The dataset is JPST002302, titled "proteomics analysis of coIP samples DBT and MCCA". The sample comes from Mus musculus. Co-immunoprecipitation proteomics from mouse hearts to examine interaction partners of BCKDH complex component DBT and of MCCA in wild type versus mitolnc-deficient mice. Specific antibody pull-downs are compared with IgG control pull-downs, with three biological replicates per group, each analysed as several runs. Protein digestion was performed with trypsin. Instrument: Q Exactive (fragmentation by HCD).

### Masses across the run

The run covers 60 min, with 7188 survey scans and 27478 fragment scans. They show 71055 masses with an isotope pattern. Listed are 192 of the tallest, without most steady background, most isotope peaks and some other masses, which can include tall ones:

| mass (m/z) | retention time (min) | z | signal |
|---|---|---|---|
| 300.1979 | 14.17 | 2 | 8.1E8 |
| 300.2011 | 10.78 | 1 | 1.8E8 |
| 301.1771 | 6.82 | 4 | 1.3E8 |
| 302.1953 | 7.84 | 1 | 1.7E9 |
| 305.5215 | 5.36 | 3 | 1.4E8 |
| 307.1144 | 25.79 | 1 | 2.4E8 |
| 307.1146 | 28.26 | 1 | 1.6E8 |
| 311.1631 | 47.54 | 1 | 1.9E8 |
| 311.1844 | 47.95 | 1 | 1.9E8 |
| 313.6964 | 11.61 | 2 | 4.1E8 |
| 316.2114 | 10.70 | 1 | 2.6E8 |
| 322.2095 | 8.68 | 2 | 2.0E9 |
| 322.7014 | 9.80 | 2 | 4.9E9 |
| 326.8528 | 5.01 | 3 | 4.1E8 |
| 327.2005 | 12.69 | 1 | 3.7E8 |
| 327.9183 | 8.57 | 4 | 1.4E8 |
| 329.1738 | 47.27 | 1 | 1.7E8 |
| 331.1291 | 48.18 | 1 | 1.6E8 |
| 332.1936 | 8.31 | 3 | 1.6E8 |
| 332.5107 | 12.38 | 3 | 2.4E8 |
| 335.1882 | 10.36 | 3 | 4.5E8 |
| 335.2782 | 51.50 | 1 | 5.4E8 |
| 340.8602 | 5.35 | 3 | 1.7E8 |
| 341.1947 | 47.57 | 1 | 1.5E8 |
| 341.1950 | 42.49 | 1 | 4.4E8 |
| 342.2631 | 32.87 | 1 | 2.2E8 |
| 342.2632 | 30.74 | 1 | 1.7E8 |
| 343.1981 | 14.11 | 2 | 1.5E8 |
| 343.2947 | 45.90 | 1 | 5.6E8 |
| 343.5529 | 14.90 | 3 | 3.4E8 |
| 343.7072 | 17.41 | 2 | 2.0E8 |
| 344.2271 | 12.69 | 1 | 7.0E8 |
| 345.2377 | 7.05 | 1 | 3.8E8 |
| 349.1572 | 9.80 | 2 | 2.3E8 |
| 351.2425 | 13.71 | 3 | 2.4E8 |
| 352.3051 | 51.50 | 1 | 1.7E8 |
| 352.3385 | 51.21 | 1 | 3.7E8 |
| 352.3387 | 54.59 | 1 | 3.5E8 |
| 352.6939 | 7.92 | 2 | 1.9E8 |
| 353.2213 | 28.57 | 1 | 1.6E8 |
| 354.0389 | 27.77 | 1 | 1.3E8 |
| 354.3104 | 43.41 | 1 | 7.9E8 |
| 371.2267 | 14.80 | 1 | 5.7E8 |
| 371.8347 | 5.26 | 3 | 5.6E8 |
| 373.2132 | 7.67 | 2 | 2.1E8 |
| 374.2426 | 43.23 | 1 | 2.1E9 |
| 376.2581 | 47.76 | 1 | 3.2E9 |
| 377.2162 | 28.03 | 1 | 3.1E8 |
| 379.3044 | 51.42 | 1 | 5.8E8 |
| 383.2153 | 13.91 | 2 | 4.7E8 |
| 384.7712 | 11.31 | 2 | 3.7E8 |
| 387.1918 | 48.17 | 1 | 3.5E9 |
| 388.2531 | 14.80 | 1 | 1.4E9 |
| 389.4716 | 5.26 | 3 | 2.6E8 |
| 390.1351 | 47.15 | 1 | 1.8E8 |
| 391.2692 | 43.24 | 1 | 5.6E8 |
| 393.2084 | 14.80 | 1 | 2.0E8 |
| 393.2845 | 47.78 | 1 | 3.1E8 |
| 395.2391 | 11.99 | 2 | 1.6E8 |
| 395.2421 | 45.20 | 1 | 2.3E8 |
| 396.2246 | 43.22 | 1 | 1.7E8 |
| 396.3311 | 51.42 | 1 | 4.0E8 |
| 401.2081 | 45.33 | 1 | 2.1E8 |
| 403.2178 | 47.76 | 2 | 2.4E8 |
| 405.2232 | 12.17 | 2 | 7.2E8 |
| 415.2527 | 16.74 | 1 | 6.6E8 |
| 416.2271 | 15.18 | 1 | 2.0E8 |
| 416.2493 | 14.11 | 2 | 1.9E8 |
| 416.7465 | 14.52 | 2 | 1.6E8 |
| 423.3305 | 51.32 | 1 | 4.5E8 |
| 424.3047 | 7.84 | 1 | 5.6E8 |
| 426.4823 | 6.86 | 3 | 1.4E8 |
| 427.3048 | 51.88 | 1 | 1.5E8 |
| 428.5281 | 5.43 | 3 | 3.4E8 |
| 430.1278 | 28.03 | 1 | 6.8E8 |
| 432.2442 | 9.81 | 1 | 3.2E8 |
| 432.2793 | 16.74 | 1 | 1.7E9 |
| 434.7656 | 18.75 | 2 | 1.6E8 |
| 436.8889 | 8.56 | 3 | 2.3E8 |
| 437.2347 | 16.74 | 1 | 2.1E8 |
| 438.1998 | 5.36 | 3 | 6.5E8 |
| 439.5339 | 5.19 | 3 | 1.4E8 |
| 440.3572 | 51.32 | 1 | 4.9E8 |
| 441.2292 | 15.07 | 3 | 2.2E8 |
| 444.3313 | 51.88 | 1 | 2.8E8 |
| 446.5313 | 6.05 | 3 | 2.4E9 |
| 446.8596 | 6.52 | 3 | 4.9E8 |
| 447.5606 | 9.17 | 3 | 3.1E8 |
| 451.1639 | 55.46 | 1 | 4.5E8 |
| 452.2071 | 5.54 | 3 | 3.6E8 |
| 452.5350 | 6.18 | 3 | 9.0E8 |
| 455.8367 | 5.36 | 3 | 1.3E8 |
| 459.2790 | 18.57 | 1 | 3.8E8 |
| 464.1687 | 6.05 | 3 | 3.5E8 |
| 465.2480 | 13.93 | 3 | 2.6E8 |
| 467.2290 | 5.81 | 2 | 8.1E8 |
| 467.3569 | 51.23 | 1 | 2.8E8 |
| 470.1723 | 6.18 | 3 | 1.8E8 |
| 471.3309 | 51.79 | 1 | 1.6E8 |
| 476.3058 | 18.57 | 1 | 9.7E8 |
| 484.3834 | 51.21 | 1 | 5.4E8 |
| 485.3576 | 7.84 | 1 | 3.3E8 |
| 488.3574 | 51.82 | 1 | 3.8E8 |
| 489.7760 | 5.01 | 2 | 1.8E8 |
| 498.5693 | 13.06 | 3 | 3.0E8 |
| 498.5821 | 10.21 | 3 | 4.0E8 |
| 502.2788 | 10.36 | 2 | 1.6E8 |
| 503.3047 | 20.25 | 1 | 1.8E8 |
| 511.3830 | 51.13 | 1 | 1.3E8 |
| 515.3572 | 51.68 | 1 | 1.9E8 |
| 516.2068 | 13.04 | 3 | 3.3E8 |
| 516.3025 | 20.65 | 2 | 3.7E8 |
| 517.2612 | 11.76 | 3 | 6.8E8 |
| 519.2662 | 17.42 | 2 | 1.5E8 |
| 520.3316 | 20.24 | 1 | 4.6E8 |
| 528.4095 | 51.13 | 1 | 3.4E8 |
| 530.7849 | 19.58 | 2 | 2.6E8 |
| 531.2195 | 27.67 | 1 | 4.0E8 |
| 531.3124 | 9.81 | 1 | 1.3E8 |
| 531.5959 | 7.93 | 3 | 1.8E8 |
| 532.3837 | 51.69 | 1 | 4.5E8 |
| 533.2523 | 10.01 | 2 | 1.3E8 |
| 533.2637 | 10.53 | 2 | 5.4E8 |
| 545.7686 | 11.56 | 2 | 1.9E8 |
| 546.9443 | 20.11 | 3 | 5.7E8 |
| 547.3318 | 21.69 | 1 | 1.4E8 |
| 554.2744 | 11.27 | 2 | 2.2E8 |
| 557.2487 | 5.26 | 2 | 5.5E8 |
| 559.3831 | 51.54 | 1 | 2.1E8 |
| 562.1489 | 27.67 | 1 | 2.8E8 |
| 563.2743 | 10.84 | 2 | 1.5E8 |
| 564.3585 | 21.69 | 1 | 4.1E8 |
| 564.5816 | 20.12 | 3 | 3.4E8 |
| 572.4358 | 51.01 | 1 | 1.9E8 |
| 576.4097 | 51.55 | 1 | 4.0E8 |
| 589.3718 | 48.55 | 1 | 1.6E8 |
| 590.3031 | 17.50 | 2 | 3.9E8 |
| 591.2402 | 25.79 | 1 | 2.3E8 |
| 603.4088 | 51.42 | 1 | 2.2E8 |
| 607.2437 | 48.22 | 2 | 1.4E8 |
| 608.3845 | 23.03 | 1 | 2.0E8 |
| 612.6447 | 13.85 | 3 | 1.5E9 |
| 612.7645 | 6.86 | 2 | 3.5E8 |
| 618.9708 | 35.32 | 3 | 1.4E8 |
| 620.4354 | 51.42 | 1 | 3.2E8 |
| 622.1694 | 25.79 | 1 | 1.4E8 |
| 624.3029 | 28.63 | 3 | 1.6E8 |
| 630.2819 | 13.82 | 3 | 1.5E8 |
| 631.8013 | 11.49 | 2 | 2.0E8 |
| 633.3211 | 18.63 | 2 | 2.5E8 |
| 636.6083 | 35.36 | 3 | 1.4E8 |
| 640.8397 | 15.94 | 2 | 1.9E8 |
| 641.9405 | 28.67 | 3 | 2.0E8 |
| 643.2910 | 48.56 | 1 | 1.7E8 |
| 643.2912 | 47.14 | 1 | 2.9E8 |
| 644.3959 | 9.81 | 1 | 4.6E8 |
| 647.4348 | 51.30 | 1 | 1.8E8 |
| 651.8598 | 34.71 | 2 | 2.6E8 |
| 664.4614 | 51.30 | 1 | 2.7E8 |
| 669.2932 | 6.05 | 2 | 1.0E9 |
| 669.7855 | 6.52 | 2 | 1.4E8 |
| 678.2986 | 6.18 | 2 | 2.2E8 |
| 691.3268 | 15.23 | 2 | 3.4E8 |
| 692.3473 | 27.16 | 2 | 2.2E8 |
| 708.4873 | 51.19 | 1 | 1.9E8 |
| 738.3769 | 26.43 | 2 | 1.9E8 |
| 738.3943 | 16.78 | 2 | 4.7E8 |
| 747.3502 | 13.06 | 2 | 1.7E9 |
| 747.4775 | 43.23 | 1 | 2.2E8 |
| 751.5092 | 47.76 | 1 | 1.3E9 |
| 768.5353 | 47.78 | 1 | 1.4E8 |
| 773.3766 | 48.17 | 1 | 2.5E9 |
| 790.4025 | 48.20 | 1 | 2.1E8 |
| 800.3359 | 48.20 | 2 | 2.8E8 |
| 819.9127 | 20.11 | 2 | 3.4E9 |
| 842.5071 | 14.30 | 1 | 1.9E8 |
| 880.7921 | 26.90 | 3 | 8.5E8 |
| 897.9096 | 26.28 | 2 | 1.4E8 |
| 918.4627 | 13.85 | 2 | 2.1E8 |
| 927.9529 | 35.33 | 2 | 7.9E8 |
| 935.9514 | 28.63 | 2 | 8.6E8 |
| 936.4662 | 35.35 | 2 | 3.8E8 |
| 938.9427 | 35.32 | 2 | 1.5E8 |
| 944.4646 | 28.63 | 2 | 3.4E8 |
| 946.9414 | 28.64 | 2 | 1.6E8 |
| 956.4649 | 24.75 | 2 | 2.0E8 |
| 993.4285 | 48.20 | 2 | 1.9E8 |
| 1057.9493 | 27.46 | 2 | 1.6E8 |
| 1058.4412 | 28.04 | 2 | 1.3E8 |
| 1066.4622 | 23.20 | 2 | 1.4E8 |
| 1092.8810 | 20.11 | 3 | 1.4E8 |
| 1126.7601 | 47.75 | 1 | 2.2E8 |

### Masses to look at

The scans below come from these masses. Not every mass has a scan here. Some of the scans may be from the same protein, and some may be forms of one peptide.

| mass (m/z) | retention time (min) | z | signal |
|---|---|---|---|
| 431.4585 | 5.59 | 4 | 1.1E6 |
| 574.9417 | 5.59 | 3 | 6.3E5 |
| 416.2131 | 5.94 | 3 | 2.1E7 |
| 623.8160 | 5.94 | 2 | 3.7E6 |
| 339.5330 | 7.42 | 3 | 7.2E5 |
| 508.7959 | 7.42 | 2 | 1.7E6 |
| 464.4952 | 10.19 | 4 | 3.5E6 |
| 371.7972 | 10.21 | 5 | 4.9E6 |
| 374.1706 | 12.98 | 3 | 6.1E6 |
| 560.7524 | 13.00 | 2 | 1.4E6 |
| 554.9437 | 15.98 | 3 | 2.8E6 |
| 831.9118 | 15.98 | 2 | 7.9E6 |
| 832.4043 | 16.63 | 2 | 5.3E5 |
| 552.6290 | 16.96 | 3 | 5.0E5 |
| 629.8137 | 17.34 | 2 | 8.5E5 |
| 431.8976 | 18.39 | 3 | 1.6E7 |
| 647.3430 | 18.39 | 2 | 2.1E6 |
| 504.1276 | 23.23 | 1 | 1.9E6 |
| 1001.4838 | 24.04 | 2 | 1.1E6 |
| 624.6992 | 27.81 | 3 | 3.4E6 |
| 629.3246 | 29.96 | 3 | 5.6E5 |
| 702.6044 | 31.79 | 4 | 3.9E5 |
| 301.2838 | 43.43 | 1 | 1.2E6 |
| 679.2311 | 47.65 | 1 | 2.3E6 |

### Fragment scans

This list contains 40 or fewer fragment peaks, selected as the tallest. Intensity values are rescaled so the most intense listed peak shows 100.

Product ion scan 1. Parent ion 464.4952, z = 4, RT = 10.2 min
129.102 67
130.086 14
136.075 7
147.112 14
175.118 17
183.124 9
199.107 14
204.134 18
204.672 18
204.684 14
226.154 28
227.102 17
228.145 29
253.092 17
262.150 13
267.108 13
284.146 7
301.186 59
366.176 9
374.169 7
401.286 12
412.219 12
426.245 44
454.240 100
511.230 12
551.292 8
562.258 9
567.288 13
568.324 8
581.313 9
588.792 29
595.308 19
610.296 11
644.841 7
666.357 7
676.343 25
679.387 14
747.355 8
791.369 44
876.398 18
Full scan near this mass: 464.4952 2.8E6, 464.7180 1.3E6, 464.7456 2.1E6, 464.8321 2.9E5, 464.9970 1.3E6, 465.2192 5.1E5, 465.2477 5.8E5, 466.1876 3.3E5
Call: RAPEPKPEFHVHEPGK
Confidence: 99%
Protein: Titin (Ttn, A2ASS6)
Peaks accounted for:
ion	m/z
y1-H2O	129.10
y1-NH3	130.09
y1	147.11
internal PE-CO	199.11
y2	204.13
internal PK	226.15
internal PE	227.10
b2	228.15
internal HE	267.11
y5^2	284.15
y3	301.19
internal VHE	366.18
internal PEF	374.17
y4-H2O	412.22
a4	426.25
b4	454.24
internal PEFH	511.23
b5	551.29
y5	567.29
y10^2	588.79
b10^2	595.31
internal PEFHV	610.30
b11^2	644.84
y6	666.36
b6	679.39
internal PEFHVH	747.36

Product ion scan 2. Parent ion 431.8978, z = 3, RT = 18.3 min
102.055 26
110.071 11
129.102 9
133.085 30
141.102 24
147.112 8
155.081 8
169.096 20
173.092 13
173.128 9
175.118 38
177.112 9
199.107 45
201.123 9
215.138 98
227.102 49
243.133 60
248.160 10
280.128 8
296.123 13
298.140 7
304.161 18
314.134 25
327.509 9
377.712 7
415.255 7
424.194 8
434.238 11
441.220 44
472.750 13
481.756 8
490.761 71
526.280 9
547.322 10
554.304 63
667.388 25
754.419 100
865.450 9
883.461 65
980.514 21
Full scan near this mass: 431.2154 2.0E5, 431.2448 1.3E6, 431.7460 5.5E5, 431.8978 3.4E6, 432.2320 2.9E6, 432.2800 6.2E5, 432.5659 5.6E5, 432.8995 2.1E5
Call: LEAPESILHER
Confidence: 99%
Protein: Titin (Ttn, A2ASS6)
Peaks accounted for:
ion	m/z
E immonium	102.06
H immonium	110.07
internal AP-CO	141.10
internal AP	169.10
internal SI-CO	173.13
y1	175.12
internal PE-CO	199.11
internal SI	201.12
a2	215.14
internal PE	227.10
b2	243.13
internal EAP-H2O	280.13
internal PES-H2O	296.12
internal EAP	298.14
y2	304.16
internal PES	314.13
y8^3	327.51
y6^2	377.71
y3-NH3	424.19
y3	441.22
y8-H2O^2	481.76
y8^2	490.76
y9^2	526.28
y4	554.30
y5	667.39
y6	754.42
y7-H2O	865.45
y7	883.46
y8	980.51

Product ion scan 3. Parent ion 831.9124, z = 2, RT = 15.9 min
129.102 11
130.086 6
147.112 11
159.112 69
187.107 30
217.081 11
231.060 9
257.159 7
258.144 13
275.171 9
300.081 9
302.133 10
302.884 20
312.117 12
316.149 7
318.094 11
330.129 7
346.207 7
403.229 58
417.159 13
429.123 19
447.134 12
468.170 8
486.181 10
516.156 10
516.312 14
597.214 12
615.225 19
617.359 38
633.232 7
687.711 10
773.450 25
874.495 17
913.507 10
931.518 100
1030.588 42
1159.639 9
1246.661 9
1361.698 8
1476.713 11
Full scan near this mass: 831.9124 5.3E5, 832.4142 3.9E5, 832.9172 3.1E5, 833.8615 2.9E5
Call: SVDDSEVGTGVTIGAQK
Confidence: 99%
Protein: Titin (Ttn, A2ASS6)
Peaks accounted for:
ion	m/z
y1-H2O	129.10
y1-NH3	130.09
y1	147.11
a2	159.11
b2	187.11
internal SE	217.08
internal DD	231.06
y2-H2O	257.16
y2-NH3	258.14
y2	275.17
internal DDS-H2O	300.08
b3	302.13
internal SEV	316.15
internal DDS	318.09
internal VDD	330.13
y3	346.21
y4	403.23
b4	417.16
internal DDSE	447.13
b5-H2O	486.18
y5	516.31
b6-H2O	615.23
y6	617.36
b6	633.23
y8	773.45
y9	874.50
y10-H2O	913.51
y10	931.52
y11	1030.59
y12	1159.64
y13	1246.66
y14	1361.70
y15	1476.71

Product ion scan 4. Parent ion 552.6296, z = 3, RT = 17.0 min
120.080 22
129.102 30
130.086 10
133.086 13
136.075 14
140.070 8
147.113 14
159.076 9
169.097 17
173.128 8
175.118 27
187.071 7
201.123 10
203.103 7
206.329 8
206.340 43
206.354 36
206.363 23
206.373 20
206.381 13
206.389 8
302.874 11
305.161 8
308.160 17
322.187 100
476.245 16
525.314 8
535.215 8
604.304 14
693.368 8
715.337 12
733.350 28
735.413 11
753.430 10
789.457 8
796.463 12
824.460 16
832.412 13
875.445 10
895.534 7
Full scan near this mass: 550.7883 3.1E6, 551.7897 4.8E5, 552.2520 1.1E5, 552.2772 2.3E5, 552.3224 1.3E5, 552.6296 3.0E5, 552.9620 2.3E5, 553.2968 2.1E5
Call: VREPAISAVEQTAQ[Deamidated]R
Confidence: 85%
Protein: Titin (Ttn, A2ASS6)
Peaks accounted for:
ion	m/z
b2-NH3^2	120.08
y1	175.12
y4	476.25
y5	604.30
y6-H2O	715.34
y6	733.35
b7-H2O	735.41
b7	753.43
a8	796.46
b8	824.46
y7	832.41

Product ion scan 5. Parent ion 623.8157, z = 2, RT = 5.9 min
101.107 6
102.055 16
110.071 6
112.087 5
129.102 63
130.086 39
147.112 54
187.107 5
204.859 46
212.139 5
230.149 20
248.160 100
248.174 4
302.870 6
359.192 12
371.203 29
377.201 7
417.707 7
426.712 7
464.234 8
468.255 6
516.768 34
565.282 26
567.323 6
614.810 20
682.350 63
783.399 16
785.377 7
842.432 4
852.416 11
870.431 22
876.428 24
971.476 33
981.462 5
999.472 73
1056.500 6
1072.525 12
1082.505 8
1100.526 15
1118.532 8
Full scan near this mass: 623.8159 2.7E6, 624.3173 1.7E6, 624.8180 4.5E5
Call: VDRPVDTSETK
Confidence: 99%
Protein: Titin (Ttn, A2ASS6)
Peaks accounted for:
ion	m/z
K immonium	101.11
E immonium	102.06
R-NH3 immonium	112.09
y1-H2O	129.10
y1-NH3	130.09
y1	147.11
a2	187.11
y2-H2O	230.15
y2	248.16
y3-H2O	359.19
b3	371.20
y3	377.20
b8-H2O^2	426.71
y4	464.23
b4	468.26
y9^2	516.77
y5	565.28
b5	567.32
p-H2O^2	614.81
b6	682.35
b7	783.40
a8	842.43
b8-H2O	852.42
b8	870.43
y8	876.43
a9	971.48
b9-H2O	981.46
b9	999.47
a10	1072.53
b10-H2O	1082.51
b10	1100.53

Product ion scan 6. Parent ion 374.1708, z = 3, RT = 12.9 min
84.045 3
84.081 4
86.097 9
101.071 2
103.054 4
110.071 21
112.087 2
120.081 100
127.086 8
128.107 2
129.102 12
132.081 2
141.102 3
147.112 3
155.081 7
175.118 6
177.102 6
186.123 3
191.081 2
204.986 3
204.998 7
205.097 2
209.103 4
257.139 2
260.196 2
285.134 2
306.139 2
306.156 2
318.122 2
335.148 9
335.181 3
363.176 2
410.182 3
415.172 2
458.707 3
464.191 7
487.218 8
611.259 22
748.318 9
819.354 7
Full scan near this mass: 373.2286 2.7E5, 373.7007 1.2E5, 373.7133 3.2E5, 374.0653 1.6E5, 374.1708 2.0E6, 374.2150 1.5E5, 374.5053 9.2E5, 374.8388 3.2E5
Call: FGPAHFEC[Carbamidomethyl]R
Confidence: 99%
Protein: Titin (Ttn, A2ASS6)
Peaks accounted for:
ion	m/z
E-H2O immonium	84.05
H immonium	110.07
R-NH3 immonium	112.09
F immonium	120.08
internal GP-CO	127.09
internal GP	155.08
y1	175.12
a2	177.10
b2	205.10
internal AH	209.10
internal HF-CO	257.14
internal HF	285.13
y7^3	306.14
internal PAH	306.16
y2-NH3	318.12
y2	335.15
internal GPAH	363.18
y6^2	410.18
y7^2	458.71
y3	464.19
y8^2	487.22
y4	611.26
y5	748.32
y6	819.35

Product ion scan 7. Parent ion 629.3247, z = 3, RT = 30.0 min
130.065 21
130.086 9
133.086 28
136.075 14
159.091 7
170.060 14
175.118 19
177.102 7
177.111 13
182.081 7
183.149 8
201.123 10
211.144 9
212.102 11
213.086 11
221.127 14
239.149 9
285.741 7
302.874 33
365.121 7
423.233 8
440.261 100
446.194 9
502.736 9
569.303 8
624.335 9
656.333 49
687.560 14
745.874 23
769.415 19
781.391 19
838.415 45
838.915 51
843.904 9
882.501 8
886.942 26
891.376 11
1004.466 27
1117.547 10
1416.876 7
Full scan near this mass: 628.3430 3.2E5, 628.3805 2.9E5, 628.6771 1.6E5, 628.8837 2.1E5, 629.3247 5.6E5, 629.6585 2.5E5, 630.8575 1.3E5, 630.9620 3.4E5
Call: LPNANETLELLSEPPAR, carrying a sodium ion in place of a proton (+21.982 Da) at an undetermined site
Confidence: 90%
Protein: Titin (Ttn, A2ASS6)
Peaks accounted for:
ion	m/z
y1	175.12
a2	183.15
internal LS	201.12
b2	211.14
internal PN	212.10
y4-NH3	423.23
y4	440.26
y5	569.30
y11^2	624.34
y6	656.33
y13^2	745.87
y7	769.42
y14^2	781.39
y15^2	838.42
y15^2 13C	838.92
y8	882.50
y16^2	886.94
b9	1004.47
b10	1117.55

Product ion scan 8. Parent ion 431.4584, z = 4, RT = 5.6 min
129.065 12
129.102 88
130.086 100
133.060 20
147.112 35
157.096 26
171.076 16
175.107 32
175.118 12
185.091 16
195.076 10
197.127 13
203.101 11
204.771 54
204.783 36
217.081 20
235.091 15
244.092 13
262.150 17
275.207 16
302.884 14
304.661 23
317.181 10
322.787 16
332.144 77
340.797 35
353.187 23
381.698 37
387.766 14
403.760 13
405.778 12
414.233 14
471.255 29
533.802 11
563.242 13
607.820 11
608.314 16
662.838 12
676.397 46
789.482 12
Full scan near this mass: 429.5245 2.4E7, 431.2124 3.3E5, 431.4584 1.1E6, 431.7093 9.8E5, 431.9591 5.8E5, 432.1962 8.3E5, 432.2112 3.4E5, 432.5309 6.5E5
Call: TTDQM[Oxidation]GM[Oxidation]HISSQVKK
Confidence: 90%
Protein: Titin (Ttn, A2ASS6)
Peaks accounted for:
ion	m/z
y1-H2O	129.10
y1-NH3	130.09
y1	147.11
a2	175.11
b2-H2O	185.09
y5^3	197.13
b2	203.10
y2	275.21
y6	676.40
y7	789.48

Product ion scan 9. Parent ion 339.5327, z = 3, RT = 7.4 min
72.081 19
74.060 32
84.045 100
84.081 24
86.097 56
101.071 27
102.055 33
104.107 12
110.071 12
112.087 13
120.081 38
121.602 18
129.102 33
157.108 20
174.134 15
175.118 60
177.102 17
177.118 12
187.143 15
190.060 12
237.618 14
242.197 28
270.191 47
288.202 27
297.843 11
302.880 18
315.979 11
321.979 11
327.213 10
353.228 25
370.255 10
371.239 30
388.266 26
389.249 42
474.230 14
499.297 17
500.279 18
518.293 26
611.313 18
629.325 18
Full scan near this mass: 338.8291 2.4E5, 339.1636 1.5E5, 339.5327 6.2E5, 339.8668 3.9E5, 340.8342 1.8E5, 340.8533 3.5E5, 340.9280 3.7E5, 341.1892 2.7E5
Call: RITQETIR
Confidence: 99%
Protein: Titin (Ttn, A2ASS6)
Peaks accounted for:
ion	m/z
T immonium	74.06
E-H2O immonium	84.05
L/I immonium	86.10
Q immonium	101.07
E immonium	102.06
R-NH3 immonium	112.09
y1-H2O	157.11
y1	175.12
b3-H2O^2	177.12
a2	242.20
b2	270.19
y2	288.20
b3-H2O	353.23
b3	371.24
y3	389.25
b4	499.30
y4-H2O	500.28
y4	518.29
b5-NH3	611.31
y5-NH3	629.33

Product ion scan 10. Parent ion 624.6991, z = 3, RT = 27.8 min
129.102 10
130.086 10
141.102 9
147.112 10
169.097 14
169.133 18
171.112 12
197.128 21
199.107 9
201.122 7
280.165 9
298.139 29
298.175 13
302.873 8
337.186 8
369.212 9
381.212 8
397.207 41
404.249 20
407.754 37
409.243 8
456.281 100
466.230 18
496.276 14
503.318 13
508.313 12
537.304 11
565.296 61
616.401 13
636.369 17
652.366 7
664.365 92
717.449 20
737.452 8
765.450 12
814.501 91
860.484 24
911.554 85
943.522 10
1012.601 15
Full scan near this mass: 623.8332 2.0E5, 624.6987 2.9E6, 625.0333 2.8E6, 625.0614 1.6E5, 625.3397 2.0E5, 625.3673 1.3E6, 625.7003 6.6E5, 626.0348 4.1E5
Call: VPAPAEVPVTPPTLVSGLK
Confidence: 99%
Protein: Titin (Ttn, A2ASS6)
Peaks accounted for:
ion	m/z
y1-H2O	129.10
y1-NH3	130.09
internal PA-CO	141.10
y1	147.11
internal PA	169.10
a2	169.13
internal GL	171.11
b2	197.13
internal TP	199.11
internal VT	201.12
internal PVT-H2O	280.17
internal PAE	298.14
internal PVT	298.18
internal PAPA	337.19
internal PAEV	397.21
y4	404.25
y8^2	407.75
internal PPTL	409.24
y9^2	456.28
internal PAPAE	466.23
y5	503.32
internal PPTLV	508.31
a6	537.30
b6	565.30
y6	616.40
a7	636.37
b7	664.37
y7	717.45
y8	814.50
b9	860.48
y9	911.55
b10-H2O	943.52
y10	1012.60

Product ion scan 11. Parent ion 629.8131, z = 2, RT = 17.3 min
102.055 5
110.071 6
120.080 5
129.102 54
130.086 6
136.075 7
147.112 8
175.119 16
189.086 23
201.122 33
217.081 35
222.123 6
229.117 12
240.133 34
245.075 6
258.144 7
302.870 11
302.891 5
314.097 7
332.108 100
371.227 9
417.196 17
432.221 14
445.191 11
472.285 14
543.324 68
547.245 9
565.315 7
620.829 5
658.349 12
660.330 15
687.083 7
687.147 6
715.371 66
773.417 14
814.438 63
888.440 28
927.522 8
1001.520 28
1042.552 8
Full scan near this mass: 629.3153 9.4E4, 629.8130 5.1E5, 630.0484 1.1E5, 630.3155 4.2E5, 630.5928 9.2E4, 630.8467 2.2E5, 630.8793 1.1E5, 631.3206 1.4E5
Call: SEDIVGDAPLSR
Confidence: 90%
Protein: Isoform 3 of Titin (Ttn, A2ASS6-3)
Peaks accounted for:
ion	m/z
E immonium	102.06
y1	175.12
a2	189.09
internal LS	201.12
b2	217.08
internal DI	229.12
internal ED	245.08
b3-H2O	314.10
b3	332.11
a4	417.20
b4	445.19
y4	472.29
y5	543.32
y6	658.35
y7	715.37
y8	814.44
y9	927.52
y10	1042.55

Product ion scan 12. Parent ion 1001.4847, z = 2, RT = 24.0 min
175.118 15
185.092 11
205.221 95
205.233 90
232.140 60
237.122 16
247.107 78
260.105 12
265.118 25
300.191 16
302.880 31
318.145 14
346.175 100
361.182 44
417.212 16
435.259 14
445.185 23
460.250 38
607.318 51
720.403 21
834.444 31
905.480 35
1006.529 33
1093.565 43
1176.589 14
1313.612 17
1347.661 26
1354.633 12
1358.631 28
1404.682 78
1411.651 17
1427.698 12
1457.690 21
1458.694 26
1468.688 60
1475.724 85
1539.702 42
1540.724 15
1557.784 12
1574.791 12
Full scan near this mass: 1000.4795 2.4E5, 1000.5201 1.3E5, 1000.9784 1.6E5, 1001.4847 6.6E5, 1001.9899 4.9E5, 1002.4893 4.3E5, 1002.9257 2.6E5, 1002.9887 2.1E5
Call: YTVVAGGNM[Oxidation]STANLFVEGR
Confidence: 99%
Protein: Titin (Ttn, A2ASS6)
Peaks accounted for:
ion	m/z
y1	175.12
y2	232.14
a2	237.12
b2-H2O	247.11
b2	265.12
internal TVV	300.19
b3-H2O	346.18
y3	361.18
y4	460.25
y5	607.32
y6	720.40
y7	834.44
y8	905.48
y9	1006.53
y10	1093.57
y11-CH4SO	1176.59
y13-CH4SO	1347.66
y12	1354.63
y14-CH4SO	1404.68
y13	1411.65
y14	1468.69
y15-CH4SO	1475.72
y15	1539.70
y16-CH4SO	1574.79

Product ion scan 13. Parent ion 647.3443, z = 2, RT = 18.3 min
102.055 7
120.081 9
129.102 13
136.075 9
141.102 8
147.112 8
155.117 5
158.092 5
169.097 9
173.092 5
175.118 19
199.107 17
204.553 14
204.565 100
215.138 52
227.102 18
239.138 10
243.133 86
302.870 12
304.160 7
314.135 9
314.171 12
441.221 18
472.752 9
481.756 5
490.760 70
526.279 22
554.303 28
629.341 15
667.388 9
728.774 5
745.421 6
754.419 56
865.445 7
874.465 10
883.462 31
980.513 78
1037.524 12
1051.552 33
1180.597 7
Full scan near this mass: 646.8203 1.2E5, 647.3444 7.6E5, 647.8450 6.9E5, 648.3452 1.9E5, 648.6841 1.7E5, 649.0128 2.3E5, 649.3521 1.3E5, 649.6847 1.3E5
Same neutral mass as scan 2, in a different charge state and at about the same time. Recurring here: that scan's y3, y4, y5, y6, y7, y8, y8^2 and y9^2.
Call: LEAPESILHER
Confidence: 99%
Protein: Titin (Ttn, A2ASS6)
Peaks accounted for:
ion	m/z
E immonium	102.06
internal AP-CO	141.10
y1-NH3	158.09
internal AP	169.10
y1	175.12
internal PE-CO	199.11
a2	215.14
internal PE	227.10
b2	243.13
y2	304.16
internal PES	314.14
b3	314.17
y3	441.22
y8-H2O^2	481.76
y8^2	490.76
y9^2	526.28
y4	554.30
y5	667.39
y6	754.42
y7-H2O	865.45
y7	883.46
y8	980.51
y9	1051.55
y10	1180.60

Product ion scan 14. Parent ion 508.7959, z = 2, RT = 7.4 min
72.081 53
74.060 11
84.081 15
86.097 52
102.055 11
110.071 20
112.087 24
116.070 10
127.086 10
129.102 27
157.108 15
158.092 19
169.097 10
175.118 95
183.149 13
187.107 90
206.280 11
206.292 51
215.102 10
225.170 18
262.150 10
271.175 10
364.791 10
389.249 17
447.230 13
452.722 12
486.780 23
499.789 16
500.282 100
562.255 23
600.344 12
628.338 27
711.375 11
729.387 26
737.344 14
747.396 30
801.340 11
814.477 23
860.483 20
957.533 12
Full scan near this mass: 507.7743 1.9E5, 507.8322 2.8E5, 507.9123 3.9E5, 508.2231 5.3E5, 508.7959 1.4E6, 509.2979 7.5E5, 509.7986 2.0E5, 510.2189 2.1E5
Call: RITQETIR
Confidence: 99%
Protein: Titin (Ttn, A2ASS6)
Peaks accounted for:
ion	m/z
T immonium	74.06
L/I immonium	86.10
E immonium	102.06
R-NH3 immonium	112.09
y1-H2O	157.11
y1-NH3	158.09
y1	175.12
y2-NH3	271.18
y3	389.25
p-H2O^2	499.79
p-NH3^2	500.28
a5	600.34
b5	628.34
b6-H2O	711.38
b6	729.39
y6	747.40
y7	860.48

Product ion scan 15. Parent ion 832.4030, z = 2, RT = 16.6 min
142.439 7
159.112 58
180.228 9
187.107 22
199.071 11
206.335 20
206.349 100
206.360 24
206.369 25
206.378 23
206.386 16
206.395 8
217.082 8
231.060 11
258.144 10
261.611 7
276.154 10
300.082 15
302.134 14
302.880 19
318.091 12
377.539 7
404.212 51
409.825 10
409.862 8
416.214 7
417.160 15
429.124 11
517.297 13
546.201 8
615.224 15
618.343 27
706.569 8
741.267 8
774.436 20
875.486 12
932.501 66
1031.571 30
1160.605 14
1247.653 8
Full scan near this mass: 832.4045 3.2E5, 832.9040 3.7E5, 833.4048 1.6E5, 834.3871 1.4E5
Against scan 3, the neutral mass is about 0.98 Da heavier. Recurring here: scan 3's b2, b3 and b4. Moved by the same mass: that scan's y2 to 276.15, y4 to 404.21, y5 to 517.30, y6 to 618.34, y8 to 774.44.
Call: SVDDSEVGTGVTIGAQ[Deamidated]K
Confidence: 99%
Protein: Titin (Ttn, A2ASS6)
Peaks accounted for:
ion	m/z
a2	159.11
b2	187.11
internal SE-H2O	199.07
internal SE	217.08
internal DD	231.06
y2-H2O	258.14
y2	276.15
internal DDS-H2O	300.08
b3	302.13
internal DDS	318.09
y4	404.21
b4	417.16
y5	517.30
b6-H2O	615.22
y6	618.34
y8	774.44
y9	875.49
y10	932.50
y11	1031.57
y12	1160.61
y13	1247.65

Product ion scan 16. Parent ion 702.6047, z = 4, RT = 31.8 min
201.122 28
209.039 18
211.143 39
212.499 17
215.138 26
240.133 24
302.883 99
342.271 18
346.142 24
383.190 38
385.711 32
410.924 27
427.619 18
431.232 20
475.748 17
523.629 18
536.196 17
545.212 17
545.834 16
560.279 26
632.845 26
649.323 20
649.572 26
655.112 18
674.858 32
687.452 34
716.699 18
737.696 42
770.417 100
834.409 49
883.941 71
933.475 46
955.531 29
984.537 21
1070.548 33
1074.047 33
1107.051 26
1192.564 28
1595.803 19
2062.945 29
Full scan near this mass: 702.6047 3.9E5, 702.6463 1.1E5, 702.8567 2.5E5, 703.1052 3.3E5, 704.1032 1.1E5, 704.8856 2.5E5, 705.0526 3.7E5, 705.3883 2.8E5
Call: LTPIGDPTM[Oxidation]VVEW[Dioxidation]LHDGKPLEAANR
Confidence: 30%
Runners-up: LTPIGDP[Oxidation]TMVVEW[Dioxidation]LHDGKPLEAANR, 5%
Too few site-determining ions to place the modification firmly.
Protein: Titin (Ttn, A2ASS6), if the peptide is right
Peaks accounted for, taking the likeliest candidate:
ion	m/z
b2	215.14
internal PTM[Oxidation]	346.14
internal PIGD	383.19
y7^2	385.71
y4	431.23
y5	560.28
y19^3	737.70
y7	770.42
y14^2	834.41
y15^2	883.94
y16^2	933.48
y9	955.53
y10	1070.55

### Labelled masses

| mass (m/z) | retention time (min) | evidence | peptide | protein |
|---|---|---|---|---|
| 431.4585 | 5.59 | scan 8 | TTDQM[Oxidation]GM[Oxidation]HISSQVKK | Ttn |
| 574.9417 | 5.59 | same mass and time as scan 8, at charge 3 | TTDQM[Oxidation]GM[Oxidation]HISSQVKK | Ttn |
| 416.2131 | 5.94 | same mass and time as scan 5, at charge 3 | VDRPVDTSETK | Ttn |
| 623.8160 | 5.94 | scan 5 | VDRPVDTSETK | Ttn |
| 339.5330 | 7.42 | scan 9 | RITQETIR | Ttn |
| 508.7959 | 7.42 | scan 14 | RITQETIR | Ttn |
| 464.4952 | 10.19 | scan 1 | RAPEPKPEFHVHEPGK | Ttn |
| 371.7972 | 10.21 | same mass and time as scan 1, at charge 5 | RAPEPKPEFHVHEPGK | Ttn |
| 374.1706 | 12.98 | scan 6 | FGPAHFEC[Carbamidomethyl]R | Ttn |
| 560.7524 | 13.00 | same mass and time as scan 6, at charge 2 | FGPAHFEC[Carbamidomethyl]R | Ttn |
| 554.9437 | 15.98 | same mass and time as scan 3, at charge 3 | SVDDSEVGTGVTIGAQK | Ttn |
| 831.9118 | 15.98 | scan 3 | SVDDSEVGTGVTIGAQK | Ttn |
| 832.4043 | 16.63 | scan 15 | SVDDSEVGTGVTIGAQ[Deamidated]K | Ttn |
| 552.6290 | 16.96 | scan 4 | VREPAISAVEQTAQ[Deamidated]R | Ttn |
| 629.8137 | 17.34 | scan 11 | SEDIVGDAPLSR | Ttn |
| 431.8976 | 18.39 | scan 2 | LEAPESILHER | Ttn |
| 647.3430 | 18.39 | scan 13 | LEAPESILHER | Ttn |
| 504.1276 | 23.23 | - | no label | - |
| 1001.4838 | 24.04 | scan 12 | YTVVAGGNM[Oxidation]STANLFVEGR | Ttn |
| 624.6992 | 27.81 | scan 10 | VPAPAEVPVTPPTLVSGLK | Ttn |
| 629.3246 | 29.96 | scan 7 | LPNANETLELLSEPPAR with a sodium ion in place of a proton (+21.982 Da) (unlocalised) | Ttn |
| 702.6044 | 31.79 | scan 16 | LTPIGDPTM[Oxidation]VVEW[Dioxidation]LHDGKPLEAANR (only a guess) | Ttn, if the peptide is right |
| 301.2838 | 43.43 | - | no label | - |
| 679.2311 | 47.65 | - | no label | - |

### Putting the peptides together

- Scans 1, 2, 3, 4, 5, 6, 7, 8, 9, 10, 12, 13, 14 and 15: 11 peptides of Titin (Ttn, A2ASS6). These scans cover residues 437-451, 550-557, 780-794, 935-953, 1723-1731, 1947-1962, 1970-1980, 3133-3151, 3439-3449, 3480-3496 and 3784-3800 of its 35213 residues. Scan 16 may belong here too.